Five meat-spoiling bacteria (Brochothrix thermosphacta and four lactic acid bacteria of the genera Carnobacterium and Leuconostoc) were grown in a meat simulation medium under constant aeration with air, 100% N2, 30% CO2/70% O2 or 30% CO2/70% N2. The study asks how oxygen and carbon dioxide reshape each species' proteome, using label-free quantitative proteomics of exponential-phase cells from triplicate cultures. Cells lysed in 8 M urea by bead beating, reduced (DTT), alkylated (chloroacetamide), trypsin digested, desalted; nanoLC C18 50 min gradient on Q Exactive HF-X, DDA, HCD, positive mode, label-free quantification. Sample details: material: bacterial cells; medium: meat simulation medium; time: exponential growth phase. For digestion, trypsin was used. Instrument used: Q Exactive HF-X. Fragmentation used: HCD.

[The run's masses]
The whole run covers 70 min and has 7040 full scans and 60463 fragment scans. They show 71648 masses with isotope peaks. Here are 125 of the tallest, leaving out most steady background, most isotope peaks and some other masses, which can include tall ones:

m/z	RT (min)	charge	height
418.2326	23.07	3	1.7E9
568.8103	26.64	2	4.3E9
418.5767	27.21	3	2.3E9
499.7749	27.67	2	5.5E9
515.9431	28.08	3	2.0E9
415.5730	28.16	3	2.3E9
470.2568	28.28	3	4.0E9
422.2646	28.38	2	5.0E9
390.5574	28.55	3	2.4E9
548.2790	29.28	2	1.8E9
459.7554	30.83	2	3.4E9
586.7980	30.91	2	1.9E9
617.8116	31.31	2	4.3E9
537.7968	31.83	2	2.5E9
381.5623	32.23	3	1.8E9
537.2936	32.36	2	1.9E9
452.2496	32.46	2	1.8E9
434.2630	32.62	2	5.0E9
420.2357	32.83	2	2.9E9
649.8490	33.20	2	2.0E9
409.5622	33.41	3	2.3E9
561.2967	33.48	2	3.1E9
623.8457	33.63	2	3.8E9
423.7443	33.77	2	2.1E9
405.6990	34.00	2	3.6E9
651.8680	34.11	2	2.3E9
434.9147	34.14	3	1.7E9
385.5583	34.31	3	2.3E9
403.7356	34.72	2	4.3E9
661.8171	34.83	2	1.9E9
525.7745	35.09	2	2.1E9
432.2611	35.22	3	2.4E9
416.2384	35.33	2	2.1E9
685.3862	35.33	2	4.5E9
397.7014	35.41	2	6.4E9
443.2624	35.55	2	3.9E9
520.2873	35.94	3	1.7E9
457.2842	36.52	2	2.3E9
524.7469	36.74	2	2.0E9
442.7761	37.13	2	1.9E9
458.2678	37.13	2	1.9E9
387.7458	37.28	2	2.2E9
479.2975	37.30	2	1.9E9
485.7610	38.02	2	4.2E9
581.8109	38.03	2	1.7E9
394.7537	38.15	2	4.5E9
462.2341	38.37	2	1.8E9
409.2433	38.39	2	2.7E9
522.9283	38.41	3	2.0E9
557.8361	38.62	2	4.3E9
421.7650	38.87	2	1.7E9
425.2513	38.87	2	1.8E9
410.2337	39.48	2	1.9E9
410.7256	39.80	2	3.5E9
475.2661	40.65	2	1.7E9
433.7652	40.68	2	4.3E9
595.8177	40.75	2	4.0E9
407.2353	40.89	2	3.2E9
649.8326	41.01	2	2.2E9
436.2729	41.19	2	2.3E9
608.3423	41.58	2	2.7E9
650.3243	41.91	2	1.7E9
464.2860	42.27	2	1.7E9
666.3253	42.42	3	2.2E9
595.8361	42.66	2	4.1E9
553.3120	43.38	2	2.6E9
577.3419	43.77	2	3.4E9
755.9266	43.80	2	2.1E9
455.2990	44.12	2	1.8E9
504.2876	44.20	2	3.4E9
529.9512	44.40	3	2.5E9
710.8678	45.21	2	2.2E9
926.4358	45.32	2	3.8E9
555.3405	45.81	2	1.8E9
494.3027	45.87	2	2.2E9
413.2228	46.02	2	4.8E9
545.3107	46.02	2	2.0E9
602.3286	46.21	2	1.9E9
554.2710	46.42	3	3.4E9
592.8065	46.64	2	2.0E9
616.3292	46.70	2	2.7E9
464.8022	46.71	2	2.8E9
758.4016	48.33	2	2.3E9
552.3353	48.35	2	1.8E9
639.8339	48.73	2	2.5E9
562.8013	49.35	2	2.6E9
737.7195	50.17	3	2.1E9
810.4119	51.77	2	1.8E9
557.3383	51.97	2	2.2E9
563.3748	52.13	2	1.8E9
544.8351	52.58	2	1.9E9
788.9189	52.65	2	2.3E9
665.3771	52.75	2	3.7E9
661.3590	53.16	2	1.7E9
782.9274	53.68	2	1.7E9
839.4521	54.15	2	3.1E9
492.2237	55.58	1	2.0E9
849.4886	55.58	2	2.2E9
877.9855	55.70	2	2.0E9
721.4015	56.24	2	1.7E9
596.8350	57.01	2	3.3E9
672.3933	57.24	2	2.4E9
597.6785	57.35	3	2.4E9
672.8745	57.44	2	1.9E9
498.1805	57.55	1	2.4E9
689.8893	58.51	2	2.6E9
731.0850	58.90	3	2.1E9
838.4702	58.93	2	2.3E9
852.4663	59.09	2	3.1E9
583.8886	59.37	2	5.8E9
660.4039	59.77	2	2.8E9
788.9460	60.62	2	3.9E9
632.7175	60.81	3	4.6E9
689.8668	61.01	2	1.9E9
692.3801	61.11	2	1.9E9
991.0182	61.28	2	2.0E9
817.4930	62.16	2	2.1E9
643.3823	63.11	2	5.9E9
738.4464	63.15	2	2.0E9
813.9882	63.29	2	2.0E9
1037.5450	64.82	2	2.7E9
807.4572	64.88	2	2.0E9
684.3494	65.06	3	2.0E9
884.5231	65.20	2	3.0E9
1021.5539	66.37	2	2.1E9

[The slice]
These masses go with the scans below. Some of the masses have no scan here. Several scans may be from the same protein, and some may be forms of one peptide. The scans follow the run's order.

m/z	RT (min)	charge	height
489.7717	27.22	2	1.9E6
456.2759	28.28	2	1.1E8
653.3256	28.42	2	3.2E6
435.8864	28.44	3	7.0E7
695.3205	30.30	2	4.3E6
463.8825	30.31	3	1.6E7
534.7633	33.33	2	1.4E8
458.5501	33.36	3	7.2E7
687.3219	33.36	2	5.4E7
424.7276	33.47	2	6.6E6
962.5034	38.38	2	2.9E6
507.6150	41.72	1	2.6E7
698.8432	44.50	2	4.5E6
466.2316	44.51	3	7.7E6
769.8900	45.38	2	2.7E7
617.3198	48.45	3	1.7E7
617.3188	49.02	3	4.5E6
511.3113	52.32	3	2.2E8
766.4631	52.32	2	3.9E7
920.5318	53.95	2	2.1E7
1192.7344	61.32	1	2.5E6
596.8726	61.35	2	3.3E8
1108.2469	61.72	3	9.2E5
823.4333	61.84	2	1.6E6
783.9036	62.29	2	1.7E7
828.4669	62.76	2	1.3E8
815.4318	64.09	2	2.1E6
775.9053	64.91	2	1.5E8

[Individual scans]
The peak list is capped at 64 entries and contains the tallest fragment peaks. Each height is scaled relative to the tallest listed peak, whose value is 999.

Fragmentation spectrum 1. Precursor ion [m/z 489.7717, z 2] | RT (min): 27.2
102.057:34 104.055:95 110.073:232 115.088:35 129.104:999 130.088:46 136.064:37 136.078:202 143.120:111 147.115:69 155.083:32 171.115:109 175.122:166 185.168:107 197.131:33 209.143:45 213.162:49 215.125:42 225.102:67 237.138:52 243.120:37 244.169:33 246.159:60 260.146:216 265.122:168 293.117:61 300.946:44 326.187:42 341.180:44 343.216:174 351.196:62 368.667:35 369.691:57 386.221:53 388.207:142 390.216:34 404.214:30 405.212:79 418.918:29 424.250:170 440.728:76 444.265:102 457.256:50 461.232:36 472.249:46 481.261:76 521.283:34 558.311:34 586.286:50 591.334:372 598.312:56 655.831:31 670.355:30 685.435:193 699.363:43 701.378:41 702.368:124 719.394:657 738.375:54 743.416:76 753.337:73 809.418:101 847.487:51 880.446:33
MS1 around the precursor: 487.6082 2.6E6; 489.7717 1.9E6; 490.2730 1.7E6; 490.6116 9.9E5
Candidate sequences:
1) MKQFTPAR - 99%
Fragment annotation:
immonium M: 104.055
y(1): 175.122
b(2)-17: 243.120
y(2): 246.159
b(2): 260.146
y(3)-17: 326.187
y(3): 343.216
y(6)-18^2: 351.196
b(3): 388.207
y(7)^2: 424.250
y(4): 444.265
precursor-17^2: 481.261
y(5): 591.334
y(6)-18: 701.378
y(6)-17: 702.368
y(6): 719.394
y(7): 847.487

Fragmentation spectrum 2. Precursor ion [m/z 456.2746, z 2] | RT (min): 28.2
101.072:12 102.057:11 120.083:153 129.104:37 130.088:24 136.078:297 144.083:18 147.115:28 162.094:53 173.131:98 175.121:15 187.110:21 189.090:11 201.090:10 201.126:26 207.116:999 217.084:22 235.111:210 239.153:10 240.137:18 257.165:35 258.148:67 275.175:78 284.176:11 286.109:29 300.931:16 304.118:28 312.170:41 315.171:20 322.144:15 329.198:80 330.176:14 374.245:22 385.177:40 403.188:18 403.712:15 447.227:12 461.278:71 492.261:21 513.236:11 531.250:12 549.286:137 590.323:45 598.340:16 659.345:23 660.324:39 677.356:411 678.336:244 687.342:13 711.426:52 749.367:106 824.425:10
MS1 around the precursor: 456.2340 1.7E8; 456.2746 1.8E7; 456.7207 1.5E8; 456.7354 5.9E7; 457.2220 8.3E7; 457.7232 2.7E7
Candidate sequences:
1) TVISNIHK - 90%
Fragment annotation:
y(1)-18: 129.104
y(1)-17: 130.088
y(1): 147.115
a(2): 173.131
b(2): 201.126
y(2): 284.176
y(5): 598.340
y(6): 711.426

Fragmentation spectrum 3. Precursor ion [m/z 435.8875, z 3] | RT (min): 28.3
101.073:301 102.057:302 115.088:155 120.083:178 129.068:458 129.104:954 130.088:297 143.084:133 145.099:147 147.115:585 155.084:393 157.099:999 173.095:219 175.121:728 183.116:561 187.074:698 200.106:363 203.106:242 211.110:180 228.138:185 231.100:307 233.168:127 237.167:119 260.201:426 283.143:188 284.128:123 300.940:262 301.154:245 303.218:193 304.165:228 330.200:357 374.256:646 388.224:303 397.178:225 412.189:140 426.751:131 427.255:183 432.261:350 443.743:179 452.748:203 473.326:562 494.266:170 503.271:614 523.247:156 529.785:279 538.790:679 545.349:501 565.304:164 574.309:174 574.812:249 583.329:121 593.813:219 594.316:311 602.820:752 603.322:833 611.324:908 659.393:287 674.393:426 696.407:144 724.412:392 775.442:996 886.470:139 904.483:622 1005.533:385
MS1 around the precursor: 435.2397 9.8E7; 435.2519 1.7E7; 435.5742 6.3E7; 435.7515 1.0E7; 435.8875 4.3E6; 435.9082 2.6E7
Candidate sequences:
1) LFTEKEHMDR - 60%
Fragment annotation:
immonium F: 120.083
y(1): 175.121
a(2): 233.168
y(8)^2: 523.247

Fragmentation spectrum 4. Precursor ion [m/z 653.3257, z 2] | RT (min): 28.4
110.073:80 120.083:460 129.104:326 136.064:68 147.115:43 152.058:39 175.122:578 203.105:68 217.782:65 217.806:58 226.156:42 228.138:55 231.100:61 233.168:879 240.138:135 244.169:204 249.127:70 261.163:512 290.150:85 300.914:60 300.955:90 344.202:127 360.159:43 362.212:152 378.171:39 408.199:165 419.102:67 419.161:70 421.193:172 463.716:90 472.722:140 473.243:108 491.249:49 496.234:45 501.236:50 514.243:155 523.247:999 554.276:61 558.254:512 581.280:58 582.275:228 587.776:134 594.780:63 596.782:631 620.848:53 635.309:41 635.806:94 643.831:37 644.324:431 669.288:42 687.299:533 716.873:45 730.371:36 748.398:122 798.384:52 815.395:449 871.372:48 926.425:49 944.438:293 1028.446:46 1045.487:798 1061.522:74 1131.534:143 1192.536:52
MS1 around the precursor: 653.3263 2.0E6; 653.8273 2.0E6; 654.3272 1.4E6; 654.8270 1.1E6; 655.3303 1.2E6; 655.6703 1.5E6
Candidate sequences:
1) LFTEKEHMDR - 99%
Fragment annotation:
immonium H: 110.073
immonium F: 120.083
y(1): 175.122
int(TE-28): 203.105
int(TE): 231.100
a(2): 233.168
int(FT): 249.127
b(2): 261.163
y(2): 290.150
b(3)-18: 344.202
int(FTE-18): 360.159
b(3): 362.212
int(FTE): 378.171
y(6)^2: 408.199
y(3): 421.193
y(7)-18^2: 463.716
y(7)^2: 472.722
b(4)-18: 473.243
y(8)-18^2: 514.243
y(8)^2: 523.247
y(4): 558.254
y(9)-18^2: 587.776
y(9)^2: 596.782
precursor-18^2: 644.324
y(5)-18: 669.288
y(5): 687.299
b(6): 748.398
y(6): 815.395
y(7)-18: 926.425
y(7): 944.438
y(8): 1045.487
b(9): 1131.534

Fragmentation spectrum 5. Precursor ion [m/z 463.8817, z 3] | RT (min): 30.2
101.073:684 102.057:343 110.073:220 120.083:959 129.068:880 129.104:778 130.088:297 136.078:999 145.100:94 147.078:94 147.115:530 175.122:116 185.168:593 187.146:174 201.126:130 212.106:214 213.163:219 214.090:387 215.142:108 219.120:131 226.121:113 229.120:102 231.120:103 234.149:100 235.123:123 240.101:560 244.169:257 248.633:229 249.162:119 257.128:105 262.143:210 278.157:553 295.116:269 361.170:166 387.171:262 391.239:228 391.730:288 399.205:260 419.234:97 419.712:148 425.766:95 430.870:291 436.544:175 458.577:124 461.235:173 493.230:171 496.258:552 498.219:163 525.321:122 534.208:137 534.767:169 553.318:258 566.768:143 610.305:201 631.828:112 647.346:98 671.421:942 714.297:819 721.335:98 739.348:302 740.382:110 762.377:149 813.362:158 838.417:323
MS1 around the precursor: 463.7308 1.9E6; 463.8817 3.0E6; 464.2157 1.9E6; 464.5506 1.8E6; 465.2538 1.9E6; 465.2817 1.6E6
Candidate sequences:
1) EQFM(ox)VENPHDK - 99%
Fragment annotation:
immonium Q: 101.073
a(1): 102.057
immonium H: 110.073
immonium F: 120.083
y(1)-18: 129.104
y(1)-17: 130.088
y(1): 147.115
b(2)-18: 240.101
y(4)^2: 248.633
y(2): 262.143
y(6)-18^2: 361.170
b(3)-18: 387.171
y(3): 399.205
y(7)^2: 419.712
y(8)-64^2: 461.235
y(8)^2: 493.230
y(4): 496.258
b(4)-18: 534.208
y(9)-64^2: 534.767
y(9)^2: 566.768
y(5): 610.305
y(6)-18: 721.335
y(6): 739.348
y(7): 838.417

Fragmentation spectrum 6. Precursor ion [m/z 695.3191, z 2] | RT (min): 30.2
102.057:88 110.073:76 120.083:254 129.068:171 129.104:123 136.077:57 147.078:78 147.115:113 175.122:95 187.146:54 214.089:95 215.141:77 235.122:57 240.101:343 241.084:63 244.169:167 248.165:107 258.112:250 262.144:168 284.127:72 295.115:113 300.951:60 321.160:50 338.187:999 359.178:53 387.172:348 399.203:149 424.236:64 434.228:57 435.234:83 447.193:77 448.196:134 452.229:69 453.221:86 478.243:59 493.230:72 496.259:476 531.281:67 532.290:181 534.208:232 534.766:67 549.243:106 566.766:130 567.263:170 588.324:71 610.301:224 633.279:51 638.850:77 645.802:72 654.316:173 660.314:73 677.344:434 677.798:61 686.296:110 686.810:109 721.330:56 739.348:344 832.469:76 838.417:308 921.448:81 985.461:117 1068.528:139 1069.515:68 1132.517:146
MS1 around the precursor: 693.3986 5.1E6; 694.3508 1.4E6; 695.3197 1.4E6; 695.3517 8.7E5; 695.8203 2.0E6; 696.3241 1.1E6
The same neutral mass as scan 5, in a different charge state and at about the same time. Shared peaks include scan 5's y(2), y(3), y(4), y(5), y(6), y(7), y(8)^2 and y(9)^2.
Candidate sequences:
1) EQFM(ox)VENPHDK - 99%
Fragment annotation:
a(1): 102.057
immonium H: 110.073
immonium F: 120.083
y(1)-18: 129.104
y(1): 147.115
int(PH): 235.122
b(2)-18: 240.101
b(2)-17: 241.084
b(2): 258.112
y(2): 262.144
int(FM(ox)): 295.115
b(3)-18: 387.172
y(3): 399.203
y(4)-18: 478.243
y(8)^2: 493.230
y(4): 496.259
b(4)-18: 534.208
y(9)-64^2: 534.766
y(9)^2: 566.766
y(9)^2 13C: 567.263
y(5): 610.301
b(5)-18: 633.279
precursor-17^2: 686.810
y(6)-18: 721.330
y(6): 739.348
y(7): 838.417
y(8): 985.461
y(9)-64: 1068.528
y(9): 1132.517

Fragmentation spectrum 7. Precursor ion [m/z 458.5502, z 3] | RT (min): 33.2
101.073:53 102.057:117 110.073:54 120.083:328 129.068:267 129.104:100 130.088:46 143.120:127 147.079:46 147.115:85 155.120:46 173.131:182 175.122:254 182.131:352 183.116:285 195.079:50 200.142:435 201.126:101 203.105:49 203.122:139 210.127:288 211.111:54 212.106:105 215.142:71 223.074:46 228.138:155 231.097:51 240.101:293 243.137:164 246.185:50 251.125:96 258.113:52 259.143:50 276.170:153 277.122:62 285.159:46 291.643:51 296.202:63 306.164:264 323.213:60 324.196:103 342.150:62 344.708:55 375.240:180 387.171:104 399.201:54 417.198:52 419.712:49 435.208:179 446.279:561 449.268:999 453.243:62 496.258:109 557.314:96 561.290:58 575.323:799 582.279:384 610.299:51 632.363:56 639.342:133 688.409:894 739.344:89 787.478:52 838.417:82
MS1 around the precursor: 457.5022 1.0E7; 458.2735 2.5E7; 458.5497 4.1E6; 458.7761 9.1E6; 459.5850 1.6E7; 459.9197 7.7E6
Relative to scan 5, this peptide measures about 15.99 Da lighter. Recurring here: scan 5's y(1), y(3), y(4), y(5), y(6), y(7) and y(7)^2.
Candidate sequences:
1) EQFMVENPHDK - 90%
Fragment annotation:
immonium Q: 101.073
a(1): 102.057
immonium H: 110.073
immonium F: 120.083
y(1)-18: 129.104
y(1)-17: 130.088
y(1): 147.115
b(2)-18: 240.101
b(2): 258.113
b(3)-18: 387.171
y(3): 399.201
y(7)^2: 419.712
y(4): 496.258
y(5): 610.299
y(6): 739.344
y(7): 838.417
Probably mixed in: QVIEAVTR (2+, m/z 458.27): y(1) 175.122, b(2) 228.138, y(2) 276.170, y(3) 375.240, y(4) 446.279, y(5) 575.323, y(6) 688.409, y(7) 787.478

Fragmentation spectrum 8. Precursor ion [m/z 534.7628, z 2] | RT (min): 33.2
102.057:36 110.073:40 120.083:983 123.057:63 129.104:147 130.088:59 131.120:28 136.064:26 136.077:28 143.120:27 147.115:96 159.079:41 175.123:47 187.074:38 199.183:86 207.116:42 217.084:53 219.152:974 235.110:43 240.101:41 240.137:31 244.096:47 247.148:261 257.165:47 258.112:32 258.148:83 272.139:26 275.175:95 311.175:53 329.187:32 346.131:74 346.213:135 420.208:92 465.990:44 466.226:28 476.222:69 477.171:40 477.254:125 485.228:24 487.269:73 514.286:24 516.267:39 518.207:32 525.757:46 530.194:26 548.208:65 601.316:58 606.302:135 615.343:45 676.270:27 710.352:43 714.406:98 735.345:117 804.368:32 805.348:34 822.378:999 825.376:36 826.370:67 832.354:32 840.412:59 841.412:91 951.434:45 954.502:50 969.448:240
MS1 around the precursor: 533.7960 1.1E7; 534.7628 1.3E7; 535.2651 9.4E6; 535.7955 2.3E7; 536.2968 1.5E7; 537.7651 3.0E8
Candidate sequences:
1) VFSEEMAQK - 99%
Fragment annotation:
immonium E: 102.057
immonium F: 120.083
y(1)-18: 129.104
y(1)-17: 130.088
y(1): 147.115
int(FS-28): 207.116
int(SE): 217.084
a(2): 219.152
int(FS): 235.110
b(2): 247.148
y(2)-18: 257.165
y(2)-17: 258.148
y(2): 275.175
y(3)-17: 329.187
int(SEE): 346.131
y(3): 346.213
y(8)-18^2: 476.222
int(SEEM): 477.171
y(4): 477.254
y(8)^2: 485.228
precursor-18^2: 525.757
y(5): 606.302
y(6): 735.345
y(7)-18: 804.368
y(7)-17: 805.348
y(7): 822.378
y(8)-18: 951.434
y(8): 969.448

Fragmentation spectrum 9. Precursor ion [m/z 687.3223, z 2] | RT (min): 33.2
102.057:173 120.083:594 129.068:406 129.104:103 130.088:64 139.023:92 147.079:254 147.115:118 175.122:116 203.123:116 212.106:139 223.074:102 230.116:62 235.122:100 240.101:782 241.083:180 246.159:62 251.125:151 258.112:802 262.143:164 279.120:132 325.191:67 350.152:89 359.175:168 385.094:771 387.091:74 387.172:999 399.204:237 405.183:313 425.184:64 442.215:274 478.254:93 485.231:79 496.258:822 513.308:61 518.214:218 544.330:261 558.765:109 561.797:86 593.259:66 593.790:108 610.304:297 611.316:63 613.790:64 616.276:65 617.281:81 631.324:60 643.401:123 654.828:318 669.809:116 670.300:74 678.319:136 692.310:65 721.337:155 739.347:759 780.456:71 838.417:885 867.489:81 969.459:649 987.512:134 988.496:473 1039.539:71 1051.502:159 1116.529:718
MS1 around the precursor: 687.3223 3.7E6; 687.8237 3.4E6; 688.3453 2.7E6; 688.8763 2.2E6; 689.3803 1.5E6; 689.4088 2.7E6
The same neutral mass as scan 7, at another charge and at about the same time. Shared peaks include scan 7's b(2), y(1), y(3), y(4), y(5), y(6) and y(7).
Candidate sequences:
1) EQFMVENPHDK - 99%
Fragment annotation:
a(1): 102.057
immonium F: 120.083
y(1)-18: 129.104
y(1)-17: 130.088
y(1): 147.115
int(NP): 212.106
a(2): 230.116
int(PH): 235.122
b(2)-18: 240.101
b(2)-17: 241.083
int(FM-28): 251.125
b(2): 258.112
y(2): 262.143
int(FM): 279.120
int(PHD): 350.152
b(3)-18: 387.172
y(3): 399.204
b(3): 405.183
y(8)^2: 485.231
y(4): 496.258
b(4)-18: 518.214
y(9)^2: 558.765
y(5): 610.304
y(10)-18^2: 613.790
b(5)-18: 617.281
precursor-18^2: 678.319
y(6)-18: 721.337
y(6): 739.347
y(7): 838.417
y(8): 969.459
y(9): 1116.529

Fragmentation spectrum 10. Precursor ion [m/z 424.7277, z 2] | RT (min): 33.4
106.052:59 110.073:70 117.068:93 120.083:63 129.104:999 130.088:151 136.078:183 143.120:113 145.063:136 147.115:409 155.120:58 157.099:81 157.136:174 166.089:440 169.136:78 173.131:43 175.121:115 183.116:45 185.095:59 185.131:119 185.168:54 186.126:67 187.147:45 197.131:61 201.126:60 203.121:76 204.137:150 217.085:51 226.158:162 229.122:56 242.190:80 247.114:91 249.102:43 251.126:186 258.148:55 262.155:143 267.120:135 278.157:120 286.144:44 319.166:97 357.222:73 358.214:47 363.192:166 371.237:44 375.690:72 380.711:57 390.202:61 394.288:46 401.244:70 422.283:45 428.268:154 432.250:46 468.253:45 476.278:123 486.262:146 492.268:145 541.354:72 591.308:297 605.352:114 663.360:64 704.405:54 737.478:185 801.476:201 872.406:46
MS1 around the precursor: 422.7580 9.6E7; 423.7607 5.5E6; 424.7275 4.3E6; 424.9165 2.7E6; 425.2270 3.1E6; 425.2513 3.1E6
Candidate sequences:
1) SGIDLKES - 99%
Fragment annotation:
y(1): 106.052
a(2): 117.068
b(2): 145.063
y(2)-18: 217.085
b(3): 258.148
y(3): 363.192
b(5)-18: 468.253
y(4): 476.278
b(5): 486.262
y(5): 591.308

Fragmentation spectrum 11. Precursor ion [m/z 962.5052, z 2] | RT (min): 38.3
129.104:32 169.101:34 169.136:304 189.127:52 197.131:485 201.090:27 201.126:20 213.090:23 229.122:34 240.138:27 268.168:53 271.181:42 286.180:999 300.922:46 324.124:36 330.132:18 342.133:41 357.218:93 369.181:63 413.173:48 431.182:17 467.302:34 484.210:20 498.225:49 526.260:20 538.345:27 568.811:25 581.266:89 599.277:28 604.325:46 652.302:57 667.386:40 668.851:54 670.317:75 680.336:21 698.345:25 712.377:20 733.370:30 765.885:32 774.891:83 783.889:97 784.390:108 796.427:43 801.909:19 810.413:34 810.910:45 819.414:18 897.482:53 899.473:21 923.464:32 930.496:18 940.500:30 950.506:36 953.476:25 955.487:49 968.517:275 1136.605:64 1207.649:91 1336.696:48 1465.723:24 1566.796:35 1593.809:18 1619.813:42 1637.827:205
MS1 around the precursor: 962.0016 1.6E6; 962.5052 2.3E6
Candidate sequences: unidentified

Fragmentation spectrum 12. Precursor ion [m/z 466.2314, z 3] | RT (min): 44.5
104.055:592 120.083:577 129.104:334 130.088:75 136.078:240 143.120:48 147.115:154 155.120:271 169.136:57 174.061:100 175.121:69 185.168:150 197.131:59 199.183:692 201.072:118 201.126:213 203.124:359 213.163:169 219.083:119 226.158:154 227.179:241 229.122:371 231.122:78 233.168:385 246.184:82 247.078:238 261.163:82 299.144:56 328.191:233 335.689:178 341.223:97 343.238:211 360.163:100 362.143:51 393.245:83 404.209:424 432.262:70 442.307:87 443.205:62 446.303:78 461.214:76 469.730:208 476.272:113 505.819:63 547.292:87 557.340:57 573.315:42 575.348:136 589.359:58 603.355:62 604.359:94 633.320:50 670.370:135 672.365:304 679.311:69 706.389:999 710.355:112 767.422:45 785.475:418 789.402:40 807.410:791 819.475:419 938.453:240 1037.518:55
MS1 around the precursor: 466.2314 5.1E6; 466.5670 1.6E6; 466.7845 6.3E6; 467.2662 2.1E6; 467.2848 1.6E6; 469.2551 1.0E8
Candidate sequences:
1) MDLVMPYDREK - 99%
Fragment annotation:
immonium M: 104.055
y(1)-18: 129.104
y(1)-17: 130.088
immonium Y: 136.078
y(1): 147.115
a(2): 219.083
b(2): 247.078
int(DLV): 328.191
b(3): 360.163
y(6)^2: 404.209
y(3): 432.262
y(7)-17^2: 461.214
y(7)^2: 469.730
y(4): 547.292
y(10)^2: 633.320
y(5): 710.355
y(6)-18: 789.402
y(6): 807.410
y(7): 938.453
y(8): 1037.518

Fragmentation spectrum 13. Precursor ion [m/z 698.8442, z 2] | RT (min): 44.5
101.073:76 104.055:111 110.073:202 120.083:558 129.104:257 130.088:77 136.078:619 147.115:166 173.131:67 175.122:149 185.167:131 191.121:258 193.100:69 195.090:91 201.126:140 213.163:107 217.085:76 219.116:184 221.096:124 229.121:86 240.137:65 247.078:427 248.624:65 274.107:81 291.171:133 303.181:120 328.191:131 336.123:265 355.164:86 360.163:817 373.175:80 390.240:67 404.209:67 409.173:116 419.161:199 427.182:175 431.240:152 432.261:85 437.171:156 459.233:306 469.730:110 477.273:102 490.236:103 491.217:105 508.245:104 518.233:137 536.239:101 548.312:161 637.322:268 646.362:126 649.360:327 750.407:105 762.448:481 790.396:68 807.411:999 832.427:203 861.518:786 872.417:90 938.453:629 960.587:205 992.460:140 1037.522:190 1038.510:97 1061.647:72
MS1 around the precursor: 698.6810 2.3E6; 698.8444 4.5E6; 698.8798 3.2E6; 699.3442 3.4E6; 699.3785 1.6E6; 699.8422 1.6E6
Same neutral mass as scan 12, at another charge and at about the same time. Recurring here: scan 12's b(3), y(1), y(3), y(6), y(6)^2, y(7), y(7)^2 and y(8).
Candidate sequences:
1) MDLVMPYDREK - 99%
Fragment annotation:
immonium M: 104.055
y(1)-18: 129.104
y(1)-17: 130.088
immonium Y: 136.078
y(1): 147.115
b(2): 247.078
int(DLV): 328.191
b(3): 360.163
y(6)^2: 404.209
a(4): 431.240
y(3): 432.261
b(4): 459.233
y(7)^2: 469.730
y(6): 807.411
y(7): 938.453
y(8): 1037.522
Probably mixed in: YGDTVVLTASVGSK (2+, m/z 698.88): b(2) 221.096, y(3) 291.171, b(3) 336.123, y(4) 390.240, b(4) 437.171, y(5) 477.273, b(5) 536.239, y(6) 548.312, y(7) 649.360, y(8) 762.448, y(9) 861.518, y(10) 960.587

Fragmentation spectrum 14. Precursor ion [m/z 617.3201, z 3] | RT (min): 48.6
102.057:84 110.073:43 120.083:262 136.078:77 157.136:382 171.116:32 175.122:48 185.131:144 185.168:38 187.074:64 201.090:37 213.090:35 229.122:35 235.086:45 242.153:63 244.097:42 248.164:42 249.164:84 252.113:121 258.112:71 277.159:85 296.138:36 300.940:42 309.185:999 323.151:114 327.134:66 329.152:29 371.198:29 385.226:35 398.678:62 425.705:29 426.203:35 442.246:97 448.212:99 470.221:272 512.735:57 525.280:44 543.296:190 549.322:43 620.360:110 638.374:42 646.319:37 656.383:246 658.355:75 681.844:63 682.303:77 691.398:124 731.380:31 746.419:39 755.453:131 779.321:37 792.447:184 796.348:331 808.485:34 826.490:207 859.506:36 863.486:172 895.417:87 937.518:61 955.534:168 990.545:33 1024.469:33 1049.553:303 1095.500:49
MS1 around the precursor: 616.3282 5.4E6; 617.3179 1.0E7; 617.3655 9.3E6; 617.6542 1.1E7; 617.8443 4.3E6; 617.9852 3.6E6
Candidate sequences:
1) NHAFPDNVEAVLTGHTK - 99%
Fragment annotation:
immonium E: 102.057
immonium H: 110.073
immonium F: 120.083
int(AV): 171.116
int(EA): 201.090
int(PD): 213.090
int(VE): 229.122
b(2)-17: 235.086
y(2): 248.164
b(2): 252.113
int(TGH): 296.138
b(3): 323.151
int(PDN): 327.134
int(DNV): 329.152
y(3): 385.226
b(7)^2: 398.678
int(PDNV): 426.203
y(4): 442.246
b(8)^2: 448.212
b(4): 470.221
b(9)^2: 512.735
y(5)-18: 525.280
y(5): 543.296
y(6)-18: 638.374
y(6): 656.383
b(6): 682.303
y(7): 755.453
b(7)-17: 779.321
b(7): 796.348
y(8)-18: 808.485
y(8): 826.490
b(8): 895.417
y(9)-18: 937.518
y(9): 955.534
b(9): 1024.469
b(10): 1095.500
Probably mixed in: AIGEATAANFLR (2+, m/z 617.34): y(1) 175.122, b(2) 185.131, b(3) 242.153, b(4) 371.198, y(4) 549.322, y(5) 620.360, y(6) 691.398, y(7) 792.447, y(8) 863.486, y(10) 1049.553

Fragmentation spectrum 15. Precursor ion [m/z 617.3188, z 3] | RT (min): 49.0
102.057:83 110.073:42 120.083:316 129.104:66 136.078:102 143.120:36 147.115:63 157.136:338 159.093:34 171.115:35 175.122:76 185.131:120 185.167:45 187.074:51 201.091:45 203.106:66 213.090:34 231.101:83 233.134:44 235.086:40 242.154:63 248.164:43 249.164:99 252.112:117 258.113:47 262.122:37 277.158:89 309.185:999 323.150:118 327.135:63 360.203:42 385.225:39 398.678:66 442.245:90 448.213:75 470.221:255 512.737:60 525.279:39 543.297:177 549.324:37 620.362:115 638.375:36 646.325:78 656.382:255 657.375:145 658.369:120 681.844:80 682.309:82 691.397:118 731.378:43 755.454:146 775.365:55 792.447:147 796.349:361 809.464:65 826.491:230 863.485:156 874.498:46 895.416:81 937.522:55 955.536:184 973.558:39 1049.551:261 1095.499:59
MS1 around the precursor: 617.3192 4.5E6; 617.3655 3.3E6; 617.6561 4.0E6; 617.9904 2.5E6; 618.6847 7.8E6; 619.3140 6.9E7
Same precursor as scan 14 and at about the same time. Shared peaks include scan 14's y(2), y(3), y(4), y(5), y(6), y(7), y(8) and y(9).
Candidate sequences:
1) NHAFPDNVEAVLTGHTK - 98%
Fragment annotation:
immonium E: 102.057
immonium H: 110.073
immonium F: 120.083
y(1)-18: 129.104
int(AV-28): 143.120
y(1): 147.115
int(AV): 171.115
int(EA): 201.091
int(PD): 213.090
b(2)-17: 235.086
y(2): 248.164
b(2): 252.112
b(3): 323.150
int(PDN): 327.135
y(3): 385.225
b(7)^2: 398.678
y(4): 442.245
b(8)^2: 448.213
b(4): 470.221
b(9)^2: 512.737
y(5): 543.297
y(6)-18: 638.375
y(6): 656.382
b(6): 682.309
y(7): 755.454
b(7): 796.349
y(8)-17: 809.464
y(8): 826.491
b(8): 895.416
y(9)-18: 937.522
y(9): 955.536
b(10): 1095.499
Probably mixed in: AIGEATAANFLR (2+, m/z 617.34): y(1) 175.122, b(2) 185.131, b(3) 242.154, y(4) 549.324, y(5) 620.362, y(6) 691.397, y(7) 792.447, y(8) 863.485, y(10) 1049.551

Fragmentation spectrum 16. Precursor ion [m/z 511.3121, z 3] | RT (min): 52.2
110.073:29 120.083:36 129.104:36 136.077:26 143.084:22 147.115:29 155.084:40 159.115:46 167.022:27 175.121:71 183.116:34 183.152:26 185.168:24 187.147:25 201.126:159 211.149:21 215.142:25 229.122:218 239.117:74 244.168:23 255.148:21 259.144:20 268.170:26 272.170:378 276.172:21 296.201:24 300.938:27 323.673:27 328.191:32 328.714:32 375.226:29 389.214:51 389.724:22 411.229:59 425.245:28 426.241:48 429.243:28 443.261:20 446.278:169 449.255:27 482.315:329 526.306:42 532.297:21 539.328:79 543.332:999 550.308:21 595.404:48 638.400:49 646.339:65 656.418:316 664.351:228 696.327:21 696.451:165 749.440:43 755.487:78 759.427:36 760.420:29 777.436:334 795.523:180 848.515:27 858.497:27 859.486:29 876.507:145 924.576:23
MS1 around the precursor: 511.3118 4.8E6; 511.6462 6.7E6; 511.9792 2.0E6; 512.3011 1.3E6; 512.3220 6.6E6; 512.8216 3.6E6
Candidate sequences:
1) THPLTNLVLPGITR - 99%
Fragment annotation:
immonium H: 110.073
int(PG): 155.084
y(1): 175.121
int(PL-28): 183.152
int(LT-28): 187.147
int(PL): 211.149
int(LT): 215.142
b(2): 239.117
y(2)-17: 259.144
int(LPG): 268.170
y(5)^2: 272.170
y(2): 276.172
b(6)-18^2: 323.673
y(6)^2: 328.714
int(PLTN): 426.241
y(4): 446.278
b(4): 449.255
y(5)-17: 526.306
b(5)-18: 532.297
int(PLTNL): 539.328
y(5): 543.332
b(5): 550.308
int(PLTNLV): 638.400
b(6)-18: 646.339
y(6): 656.418
b(6): 664.351
a(7): 749.440
y(7): 755.487
b(7)-18: 759.427
b(7): 777.436
a(8): 848.515
b(8)-18: 858.497
b(8)-17: 859.486
b(8): 876.507

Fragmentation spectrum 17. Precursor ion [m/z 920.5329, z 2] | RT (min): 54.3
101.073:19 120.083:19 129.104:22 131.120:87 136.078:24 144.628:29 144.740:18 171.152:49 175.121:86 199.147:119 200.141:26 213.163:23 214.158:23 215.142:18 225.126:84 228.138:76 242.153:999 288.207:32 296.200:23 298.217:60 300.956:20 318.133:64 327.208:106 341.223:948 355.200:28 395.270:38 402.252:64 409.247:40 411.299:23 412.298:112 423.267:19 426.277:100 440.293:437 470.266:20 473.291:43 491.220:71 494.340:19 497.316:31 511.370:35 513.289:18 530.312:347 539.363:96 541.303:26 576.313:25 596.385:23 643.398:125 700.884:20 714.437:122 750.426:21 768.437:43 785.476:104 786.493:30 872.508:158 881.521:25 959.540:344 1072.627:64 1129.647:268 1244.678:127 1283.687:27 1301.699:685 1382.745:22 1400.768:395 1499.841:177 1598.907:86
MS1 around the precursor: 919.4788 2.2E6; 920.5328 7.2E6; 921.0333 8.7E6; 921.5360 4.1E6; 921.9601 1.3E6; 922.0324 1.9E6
Candidate sequences:
1) IQVVVGDGLSSAAIGANIR - 99%
Fragment annotation:
immonium Q: 101.073
int(VV-28): 171.152
y(1): 175.121
int(VV): 199.147
int(QV-28): 200.141
a(2): 214.158
b(2)-17: 225.126
int(QV): 228.138
b(2): 242.153
y(2): 288.207
int(VVV): 298.217
int(QVV): 327.208
b(3): 341.223
y(3): 402.252
a(4): 412.298
b(4)-17: 423.267
int(QVVV): 426.277
b(4): 440.293
y(4): 473.291
a(5): 511.370
y(5)-17: 513.289
y(5): 530.312
b(5): 539.363
b(6): 596.385
y(6): 643.398
y(15)^2: 700.884
y(7): 714.437
y(16)^2: 750.426
b(8): 768.437
y(8): 785.476
y(9): 872.508
b(9): 881.521
y(10): 959.540
y(11): 1072.627
y(12): 1129.647
y(13): 1244.678
y(14)-18: 1283.687
y(14): 1301.699
y(15): 1400.768
y(16): 1499.841
y(17): 1598.907

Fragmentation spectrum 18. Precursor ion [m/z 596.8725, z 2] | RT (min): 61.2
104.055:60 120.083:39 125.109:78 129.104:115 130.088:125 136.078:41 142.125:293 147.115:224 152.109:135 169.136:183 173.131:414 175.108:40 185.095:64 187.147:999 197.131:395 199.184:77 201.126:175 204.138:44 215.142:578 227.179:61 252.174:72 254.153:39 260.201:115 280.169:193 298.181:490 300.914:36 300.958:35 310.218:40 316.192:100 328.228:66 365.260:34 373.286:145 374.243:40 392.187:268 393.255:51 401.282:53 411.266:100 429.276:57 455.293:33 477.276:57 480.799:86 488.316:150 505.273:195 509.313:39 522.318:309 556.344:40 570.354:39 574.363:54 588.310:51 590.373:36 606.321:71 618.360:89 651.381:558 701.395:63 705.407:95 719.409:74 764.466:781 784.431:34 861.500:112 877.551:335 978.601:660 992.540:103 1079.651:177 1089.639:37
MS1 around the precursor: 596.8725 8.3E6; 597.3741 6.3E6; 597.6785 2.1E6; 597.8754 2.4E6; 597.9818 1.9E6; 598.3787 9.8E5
Candidate sequences:
1) LTTLIYDLIK - 99%
Fragment annotation:
y(1)-18: 129.104
y(1)-17: 130.088
immonium Y: 136.078
y(1): 147.115
a(2): 187.147
b(2)-18: 197.131
int(LI-28): 199.184
b(2): 215.142
int(LI): 227.179
y(2): 260.201
b(3)-18: 298.181
int(TLI-18): 310.218
b(3): 316.192
int(TLI): 328.228
y(3): 373.286
int(IYD): 392.187
a(4): 401.282
b(4)-18: 411.266
b(4): 429.276
y(8)-18^2: 480.799
y(4): 488.316
int(LIYD): 505.273
y(5): 651.381
y(6): 764.466
y(7): 877.551
y(8): 978.601
y(9): 1079.651
Probably mixed in: SIMGVMSLGIGK (2+, m/z 596.83): b(2) 201.126, y(2) 204.138, y(4) 374.243, y(6) 574.363, y(7) 705.407, y(9) 861.500, y(10) 992.540

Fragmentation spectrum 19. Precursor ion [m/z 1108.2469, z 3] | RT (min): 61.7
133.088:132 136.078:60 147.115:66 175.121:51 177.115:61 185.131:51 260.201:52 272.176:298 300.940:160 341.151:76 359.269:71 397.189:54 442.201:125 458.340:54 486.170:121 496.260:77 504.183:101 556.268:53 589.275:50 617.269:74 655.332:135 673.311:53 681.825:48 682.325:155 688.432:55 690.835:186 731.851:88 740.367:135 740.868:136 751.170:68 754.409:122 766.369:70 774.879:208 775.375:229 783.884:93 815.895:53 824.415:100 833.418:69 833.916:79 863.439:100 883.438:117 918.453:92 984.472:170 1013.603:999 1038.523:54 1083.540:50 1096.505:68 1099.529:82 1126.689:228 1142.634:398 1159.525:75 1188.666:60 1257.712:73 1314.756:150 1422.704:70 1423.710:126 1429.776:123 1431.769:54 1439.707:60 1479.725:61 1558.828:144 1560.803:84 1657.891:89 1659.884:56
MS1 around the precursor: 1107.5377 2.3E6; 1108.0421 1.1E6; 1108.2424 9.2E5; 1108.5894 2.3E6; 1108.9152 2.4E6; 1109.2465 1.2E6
Candidate sequences:
1) TPENPKSETPNNAVSVVEDGMIPDITEVVIK - 99%
Fragment annotation:
y(1): 147.115
y(2): 260.201
int(PEN): 341.151
y(3): 359.269
int(PNNA): 397.189
b(4): 442.201
y(4): 458.340
int(PNNAV): 496.260
int(PDITE): 556.268
b(13)-18^2: 681.825
b(13)-17^2: 682.325
y(6): 688.432
b(13)^2: 690.835
b(14)-17^2: 731.851
b(14)^2: 740.367
b(14)^2 13C: 740.868
b(15)-18^2: 774.879
b(15)-17^2: 775.375
b(15)^2: 783.884
b(16)-18^2: 824.415
b(16)^2: 833.418
b(16)^2 13C: 833.916
b(8): 883.438
b(9): 984.472
y(9): 1013.603
y(10): 1126.689
y(12): 1314.756
y(13): 1429.776
b(14): 1479.725
y(14): 1558.828
y(15): 1657.891

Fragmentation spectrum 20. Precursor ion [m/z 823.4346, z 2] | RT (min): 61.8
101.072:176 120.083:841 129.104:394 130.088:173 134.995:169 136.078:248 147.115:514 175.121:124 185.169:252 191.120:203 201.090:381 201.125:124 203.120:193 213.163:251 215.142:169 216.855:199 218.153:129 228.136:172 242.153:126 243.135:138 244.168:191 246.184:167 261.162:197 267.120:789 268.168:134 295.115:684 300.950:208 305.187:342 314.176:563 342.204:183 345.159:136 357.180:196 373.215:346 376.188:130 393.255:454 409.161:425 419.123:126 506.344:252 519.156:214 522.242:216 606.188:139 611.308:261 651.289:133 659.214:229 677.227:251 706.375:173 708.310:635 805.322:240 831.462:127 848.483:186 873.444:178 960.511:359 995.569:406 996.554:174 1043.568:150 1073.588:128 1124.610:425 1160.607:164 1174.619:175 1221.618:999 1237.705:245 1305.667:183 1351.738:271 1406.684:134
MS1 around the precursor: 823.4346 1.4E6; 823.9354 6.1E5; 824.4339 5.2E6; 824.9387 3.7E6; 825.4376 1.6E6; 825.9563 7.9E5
Candidate sequences:
1) M(ox)FNLEFNEVIFVK - 99%
Fragment annotation:
immonium F: 120.083
y(1)-18: 129.104
y(1)-17: 130.088
y(1): 147.115
y(2): 246.184
a(2): 267.120
b(2): 295.115
int(EVI): 342.204
b(3)-64: 345.159
int(NLE): 357.180
y(3): 393.255
b(3): 409.161
y(4): 506.344
b(4): 522.242
b(5): 651.289
y(7)-17: 831.462
y(7): 848.483
y(8): 995.569
y(9): 1124.610
y(10): 1237.705
y(11): 1351.738

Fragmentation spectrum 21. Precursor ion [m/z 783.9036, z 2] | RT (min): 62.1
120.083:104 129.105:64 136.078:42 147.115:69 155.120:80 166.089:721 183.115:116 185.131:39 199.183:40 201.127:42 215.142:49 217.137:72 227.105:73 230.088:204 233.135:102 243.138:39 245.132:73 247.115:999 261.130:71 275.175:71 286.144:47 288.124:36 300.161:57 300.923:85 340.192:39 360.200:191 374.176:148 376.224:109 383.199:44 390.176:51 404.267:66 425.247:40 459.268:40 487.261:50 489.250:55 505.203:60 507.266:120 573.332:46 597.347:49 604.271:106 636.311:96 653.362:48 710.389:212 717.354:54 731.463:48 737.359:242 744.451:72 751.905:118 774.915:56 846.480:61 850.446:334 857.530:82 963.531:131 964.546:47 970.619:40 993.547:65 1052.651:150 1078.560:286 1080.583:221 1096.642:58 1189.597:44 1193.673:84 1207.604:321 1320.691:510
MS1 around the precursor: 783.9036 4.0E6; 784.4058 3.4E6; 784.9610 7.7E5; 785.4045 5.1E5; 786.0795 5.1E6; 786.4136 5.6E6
Candidate sequences:
1) VM(ox)IEDILTEMTGAK - 99%
Fragment annotation:
y(1)-18: 129.105
y(1): 147.115
b(2)-64: 183.115
y(2)-17: 201.127
int(LT): 215.142
int(M(ox)I-28): 233.135
int(IE): 243.138
b(2): 247.115
int(M(ox)I): 261.130
y(3): 275.175
b(3): 360.200
y(4): 376.224
int(M(ox)IE): 390.176
b(4)-64: 425.247
int(M(ox)IED): 505.203
y(5): 507.266
b(5): 604.271
y(6): 636.311
b(6)-64: 653.362
b(6): 717.354
y(7): 737.359
precursor-64^2: 751.905
y(8): 850.446
y(9): 963.531
y(10): 1078.560
y(11)-18: 1189.597
y(11): 1207.604
y(12): 1320.691

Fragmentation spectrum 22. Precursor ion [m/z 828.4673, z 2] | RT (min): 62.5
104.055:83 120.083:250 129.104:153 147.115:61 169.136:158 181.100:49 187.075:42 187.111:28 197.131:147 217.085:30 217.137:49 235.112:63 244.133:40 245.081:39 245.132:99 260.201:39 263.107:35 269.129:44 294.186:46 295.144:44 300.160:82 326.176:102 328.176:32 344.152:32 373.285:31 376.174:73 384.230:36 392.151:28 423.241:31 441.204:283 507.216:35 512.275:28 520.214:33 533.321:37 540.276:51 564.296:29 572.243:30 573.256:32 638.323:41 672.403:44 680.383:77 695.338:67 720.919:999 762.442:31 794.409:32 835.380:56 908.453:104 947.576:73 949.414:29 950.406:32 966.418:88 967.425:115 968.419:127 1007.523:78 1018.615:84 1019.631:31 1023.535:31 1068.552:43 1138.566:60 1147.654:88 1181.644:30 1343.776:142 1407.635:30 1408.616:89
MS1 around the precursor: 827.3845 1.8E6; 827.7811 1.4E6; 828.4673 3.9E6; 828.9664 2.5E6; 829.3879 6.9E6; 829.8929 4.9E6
Candidate sequences:
1) GGTPPVEAGAFVAELIK - 90%
Fragment annotation:
immonium F: 120.083
y(1)-18: 129.104
y(1): 147.115
y(2): 260.201
int(PPV): 294.186
b(4)-18: 295.144
int(VEA): 300.160
int(PVE): 326.176
y(3): 373.285
b(7): 638.323
y(14)^2: 720.919
y(15)-18^2: 762.442
y(9): 947.576
y(10): 1018.615
y(11): 1147.654
y(13): 1343.776
Probably mixed in: DFEQMVNVMNQFR (2+, m/z 829.39): b(2) 263.107, b(3) 392.151, b(4) 520.214, y(4) 564.296, y(5) 695.338, y(6) 794.409, y(7) 908.453, y(8) 1007.523, y(9) 1138.566

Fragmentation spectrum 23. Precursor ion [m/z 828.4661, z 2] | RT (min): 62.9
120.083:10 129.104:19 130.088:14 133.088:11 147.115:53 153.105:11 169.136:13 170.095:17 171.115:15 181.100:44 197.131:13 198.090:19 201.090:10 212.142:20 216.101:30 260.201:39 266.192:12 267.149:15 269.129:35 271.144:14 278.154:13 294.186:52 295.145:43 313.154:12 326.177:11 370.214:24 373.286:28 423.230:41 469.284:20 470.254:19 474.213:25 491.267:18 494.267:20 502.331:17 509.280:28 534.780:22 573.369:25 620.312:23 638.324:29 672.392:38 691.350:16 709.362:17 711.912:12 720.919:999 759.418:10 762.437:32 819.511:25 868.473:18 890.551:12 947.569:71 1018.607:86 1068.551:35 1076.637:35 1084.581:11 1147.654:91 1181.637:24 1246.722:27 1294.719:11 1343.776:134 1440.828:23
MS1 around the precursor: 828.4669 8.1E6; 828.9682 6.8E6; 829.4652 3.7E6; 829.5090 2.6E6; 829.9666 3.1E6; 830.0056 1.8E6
The same precursor as scan 22 and at about the same time. Shared peaks include scan 22's y(1), y(2), y(3), y(9), y(10), y(11), y(13) and y(14)^2.
Candidate sequences:
1) GGTPPVEAGAFVAELIK - 99%
Fragment annotation:
immonium F: 120.083
y(1)-18: 129.104
y(1)-17: 130.088
y(1): 147.115
int(PV-28): 169.136
int(VA): 171.115
int(PV): 197.131
b(3)-18: 198.090
int(EA): 201.090
b(3): 216.101
y(2): 260.201
int(PPV): 294.186
b(4)-18: 295.145
b(4): 313.154
int(PVE): 326.177
y(3): 373.286
int(PPVE): 423.230
b(6)-18: 491.267
int(PPVEA): 494.267
y(4): 502.331
b(6): 509.280
y(5): 573.369
b(7)-18: 620.312
b(7): 638.324
y(13)^2: 672.392
b(8)-18: 691.350
b(8): 709.362
y(14)-18^2: 711.912
y(14)^2: 720.919
y(15)-18^2: 762.437
y(7): 819.511
y(8): 890.551
y(9): 947.569
y(10): 1018.607
y(11): 1147.654
y(12): 1246.722
y(13): 1343.776
y(14): 1440.828

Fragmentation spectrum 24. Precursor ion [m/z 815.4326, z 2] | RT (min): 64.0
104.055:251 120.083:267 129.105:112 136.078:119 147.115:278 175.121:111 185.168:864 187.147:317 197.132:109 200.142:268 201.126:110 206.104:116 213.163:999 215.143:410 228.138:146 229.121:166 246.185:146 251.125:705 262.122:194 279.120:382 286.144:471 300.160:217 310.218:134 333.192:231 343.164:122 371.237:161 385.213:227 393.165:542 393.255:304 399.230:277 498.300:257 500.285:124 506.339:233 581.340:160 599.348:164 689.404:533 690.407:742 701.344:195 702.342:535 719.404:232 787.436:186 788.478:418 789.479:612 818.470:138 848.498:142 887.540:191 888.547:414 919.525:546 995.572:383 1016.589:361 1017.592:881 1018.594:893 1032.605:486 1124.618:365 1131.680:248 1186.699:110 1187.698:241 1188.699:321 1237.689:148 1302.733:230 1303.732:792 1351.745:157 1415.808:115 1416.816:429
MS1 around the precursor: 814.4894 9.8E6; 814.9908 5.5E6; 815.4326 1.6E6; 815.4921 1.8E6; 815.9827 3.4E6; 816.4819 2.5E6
Compared with scan 20, the neutral mass is about 16.00 Da lighter. The peaks in common include that scan's y(2), y(3), y(4), y(7), y(8), y(9), y(10) and y(11). Moved by the same mass: that scan's b(3) to 393.165.
Candidate sequences:
1) MFNLEFNEVIFVK - 99%
Fragment annotation:
immonium M: 104.055
immonium F: 120.083
y(1)-18: 129.105
y(1): 147.115
y(2): 246.185
a(2): 251.125
b(2): 279.120
int(NEV): 343.164
b(3): 393.165
y(3): 393.255
y(4): 506.339
y(7): 848.498
y(8): 995.572
y(9): 1124.618
y(10): 1237.689
y(11): 1351.745
Probably mixed in: LVLDGIEVVGSLVGTR (2+, m/z 813.99): y(1) 175.121, b(2) 213.163, y(3) 333.192, b(5) 498.300, y(7) 689.404, y(8) 788.478, y(9) 887.540, y(10) 1016.589, y(12) 1186.699

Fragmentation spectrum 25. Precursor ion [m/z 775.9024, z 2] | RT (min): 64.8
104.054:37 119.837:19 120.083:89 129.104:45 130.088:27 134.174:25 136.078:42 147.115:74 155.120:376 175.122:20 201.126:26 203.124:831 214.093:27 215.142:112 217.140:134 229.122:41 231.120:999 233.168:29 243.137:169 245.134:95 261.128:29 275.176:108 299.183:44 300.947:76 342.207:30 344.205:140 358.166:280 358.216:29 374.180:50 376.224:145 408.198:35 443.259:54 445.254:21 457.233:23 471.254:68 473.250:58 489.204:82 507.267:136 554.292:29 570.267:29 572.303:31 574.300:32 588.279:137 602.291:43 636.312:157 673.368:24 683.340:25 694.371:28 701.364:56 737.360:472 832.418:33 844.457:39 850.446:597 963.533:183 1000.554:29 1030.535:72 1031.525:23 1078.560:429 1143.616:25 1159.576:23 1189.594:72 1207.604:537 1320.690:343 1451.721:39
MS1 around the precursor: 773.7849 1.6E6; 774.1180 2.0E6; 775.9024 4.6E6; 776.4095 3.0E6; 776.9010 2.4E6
Compared with scan 21, this peptide measures about 16.00 Da lighter. Recurring here: scan 21's y(5), y(6), y(7), y(8), y(9), y(10), y(11) and y(12). Shifted by that mass: that scan's b(2) to 231.120, b(3) to 344.205, b(5) to 588.279, b(6) to 701.364.
Candidate sequences:
1) VMIEDILTEMTGAK - 99%
Fragment annotation:
immonium M: 104.054
y(1)-18: 129.104
y(1)-17: 130.088
y(1): 147.115
y(2)-17: 201.126
a(2): 203.124
int(LT): 215.142
int(MI-28): 217.140
int(DI): 229.122
b(2): 231.120
int(IE): 243.137
int(MI): 245.134
y(3): 275.176
int(DIL): 342.207
b(3): 344.205
int(IED): 358.166
y(4)-18: 358.216
int(MIE): 374.180
y(4): 376.224
int(DILT): 443.259
a(4): 445.254
int(IEDI): 471.254
b(4): 473.250
y(5): 507.267
b(5)-18: 570.267
b(5): 588.279
y(6): 636.312
a(6): 673.368
b(6): 701.364
y(7): 737.360
y(8): 850.446
y(9): 963.533
y(10): 1078.560
y(11)-18: 1189.594
y(11): 1207.604
y(12): 1320.690
y(13): 1451.721

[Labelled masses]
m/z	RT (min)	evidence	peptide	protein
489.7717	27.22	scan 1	MKQFTPAR	eutC
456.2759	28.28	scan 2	TVISNIHK	eutC
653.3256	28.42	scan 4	LFTEKEHMDR	dat
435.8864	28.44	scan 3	LFTEKEHMDR (uncertain)	dat, if the peptide is right
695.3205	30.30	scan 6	EQFM(ox)VENPHDK	eutC
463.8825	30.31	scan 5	EQFM(ox)VENPHDK	eutC
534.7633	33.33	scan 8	VFSEEMAQK	eutC
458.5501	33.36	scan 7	EQFMVENPHDK	eutC
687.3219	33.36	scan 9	EQFMVENPHDK	eutC
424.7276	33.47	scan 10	SGIDLKES	eutC
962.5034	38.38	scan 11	no label	-
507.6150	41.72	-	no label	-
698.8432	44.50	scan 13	MDLVMPYDREK	dat
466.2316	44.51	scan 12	MDLVMPYDREK	dat
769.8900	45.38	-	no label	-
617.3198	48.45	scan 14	NHAFPDNVEAVLTGHTK	dat
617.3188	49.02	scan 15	NHAFPDNVEAVLTGHTK	dat
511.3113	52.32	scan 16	THPLTNLVLPGITR	dat
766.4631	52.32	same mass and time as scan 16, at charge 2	THPLTNLVLPGITR	dat
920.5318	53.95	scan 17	IQVVVGDGLSSAAIGANIR	eutC
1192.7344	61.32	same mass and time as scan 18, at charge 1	LTTLIYDLIK	dat
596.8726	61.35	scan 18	LTTLIYDLIK	dat
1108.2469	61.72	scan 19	TPENPKSETPNNAVSVVEDGMIPDITEVVIK	eutC
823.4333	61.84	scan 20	M(ox)FNLEFNEVIFVK	eutC
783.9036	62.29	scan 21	VM(ox)IEDILTEMTGAK	eutC
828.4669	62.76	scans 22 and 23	GGTPPVEAGAFVAELIK	eutC
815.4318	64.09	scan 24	MFNLEFNEVIFVK	eutC
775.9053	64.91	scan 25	VMIEDILTEMTGAK	eutC

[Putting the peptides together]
- Scans 1, 2, 5, 6, 7, 8, 9, 10, 17, 19, 20, 21, 22, 23, 24 and 25: 10 peptides of Ethanolamine ammonia-lyase small subunit (eutC, A0A1D2LYJ2). These scans cover residues 8-21, 25-66, 72-79, 144-152, 163-181, 193-205, 258-282 and 290-297 of its 297 residues.
- Scans 4, 12, 13, 14, 15, 16 and 18: 5 peptides of D-alanine aminotransferase (dat, A0A1D2L7U6). These scans cover residues 41-50, 58-78, 100-116 and 193-206 of its 283 residues. Scan 3 may belong here too.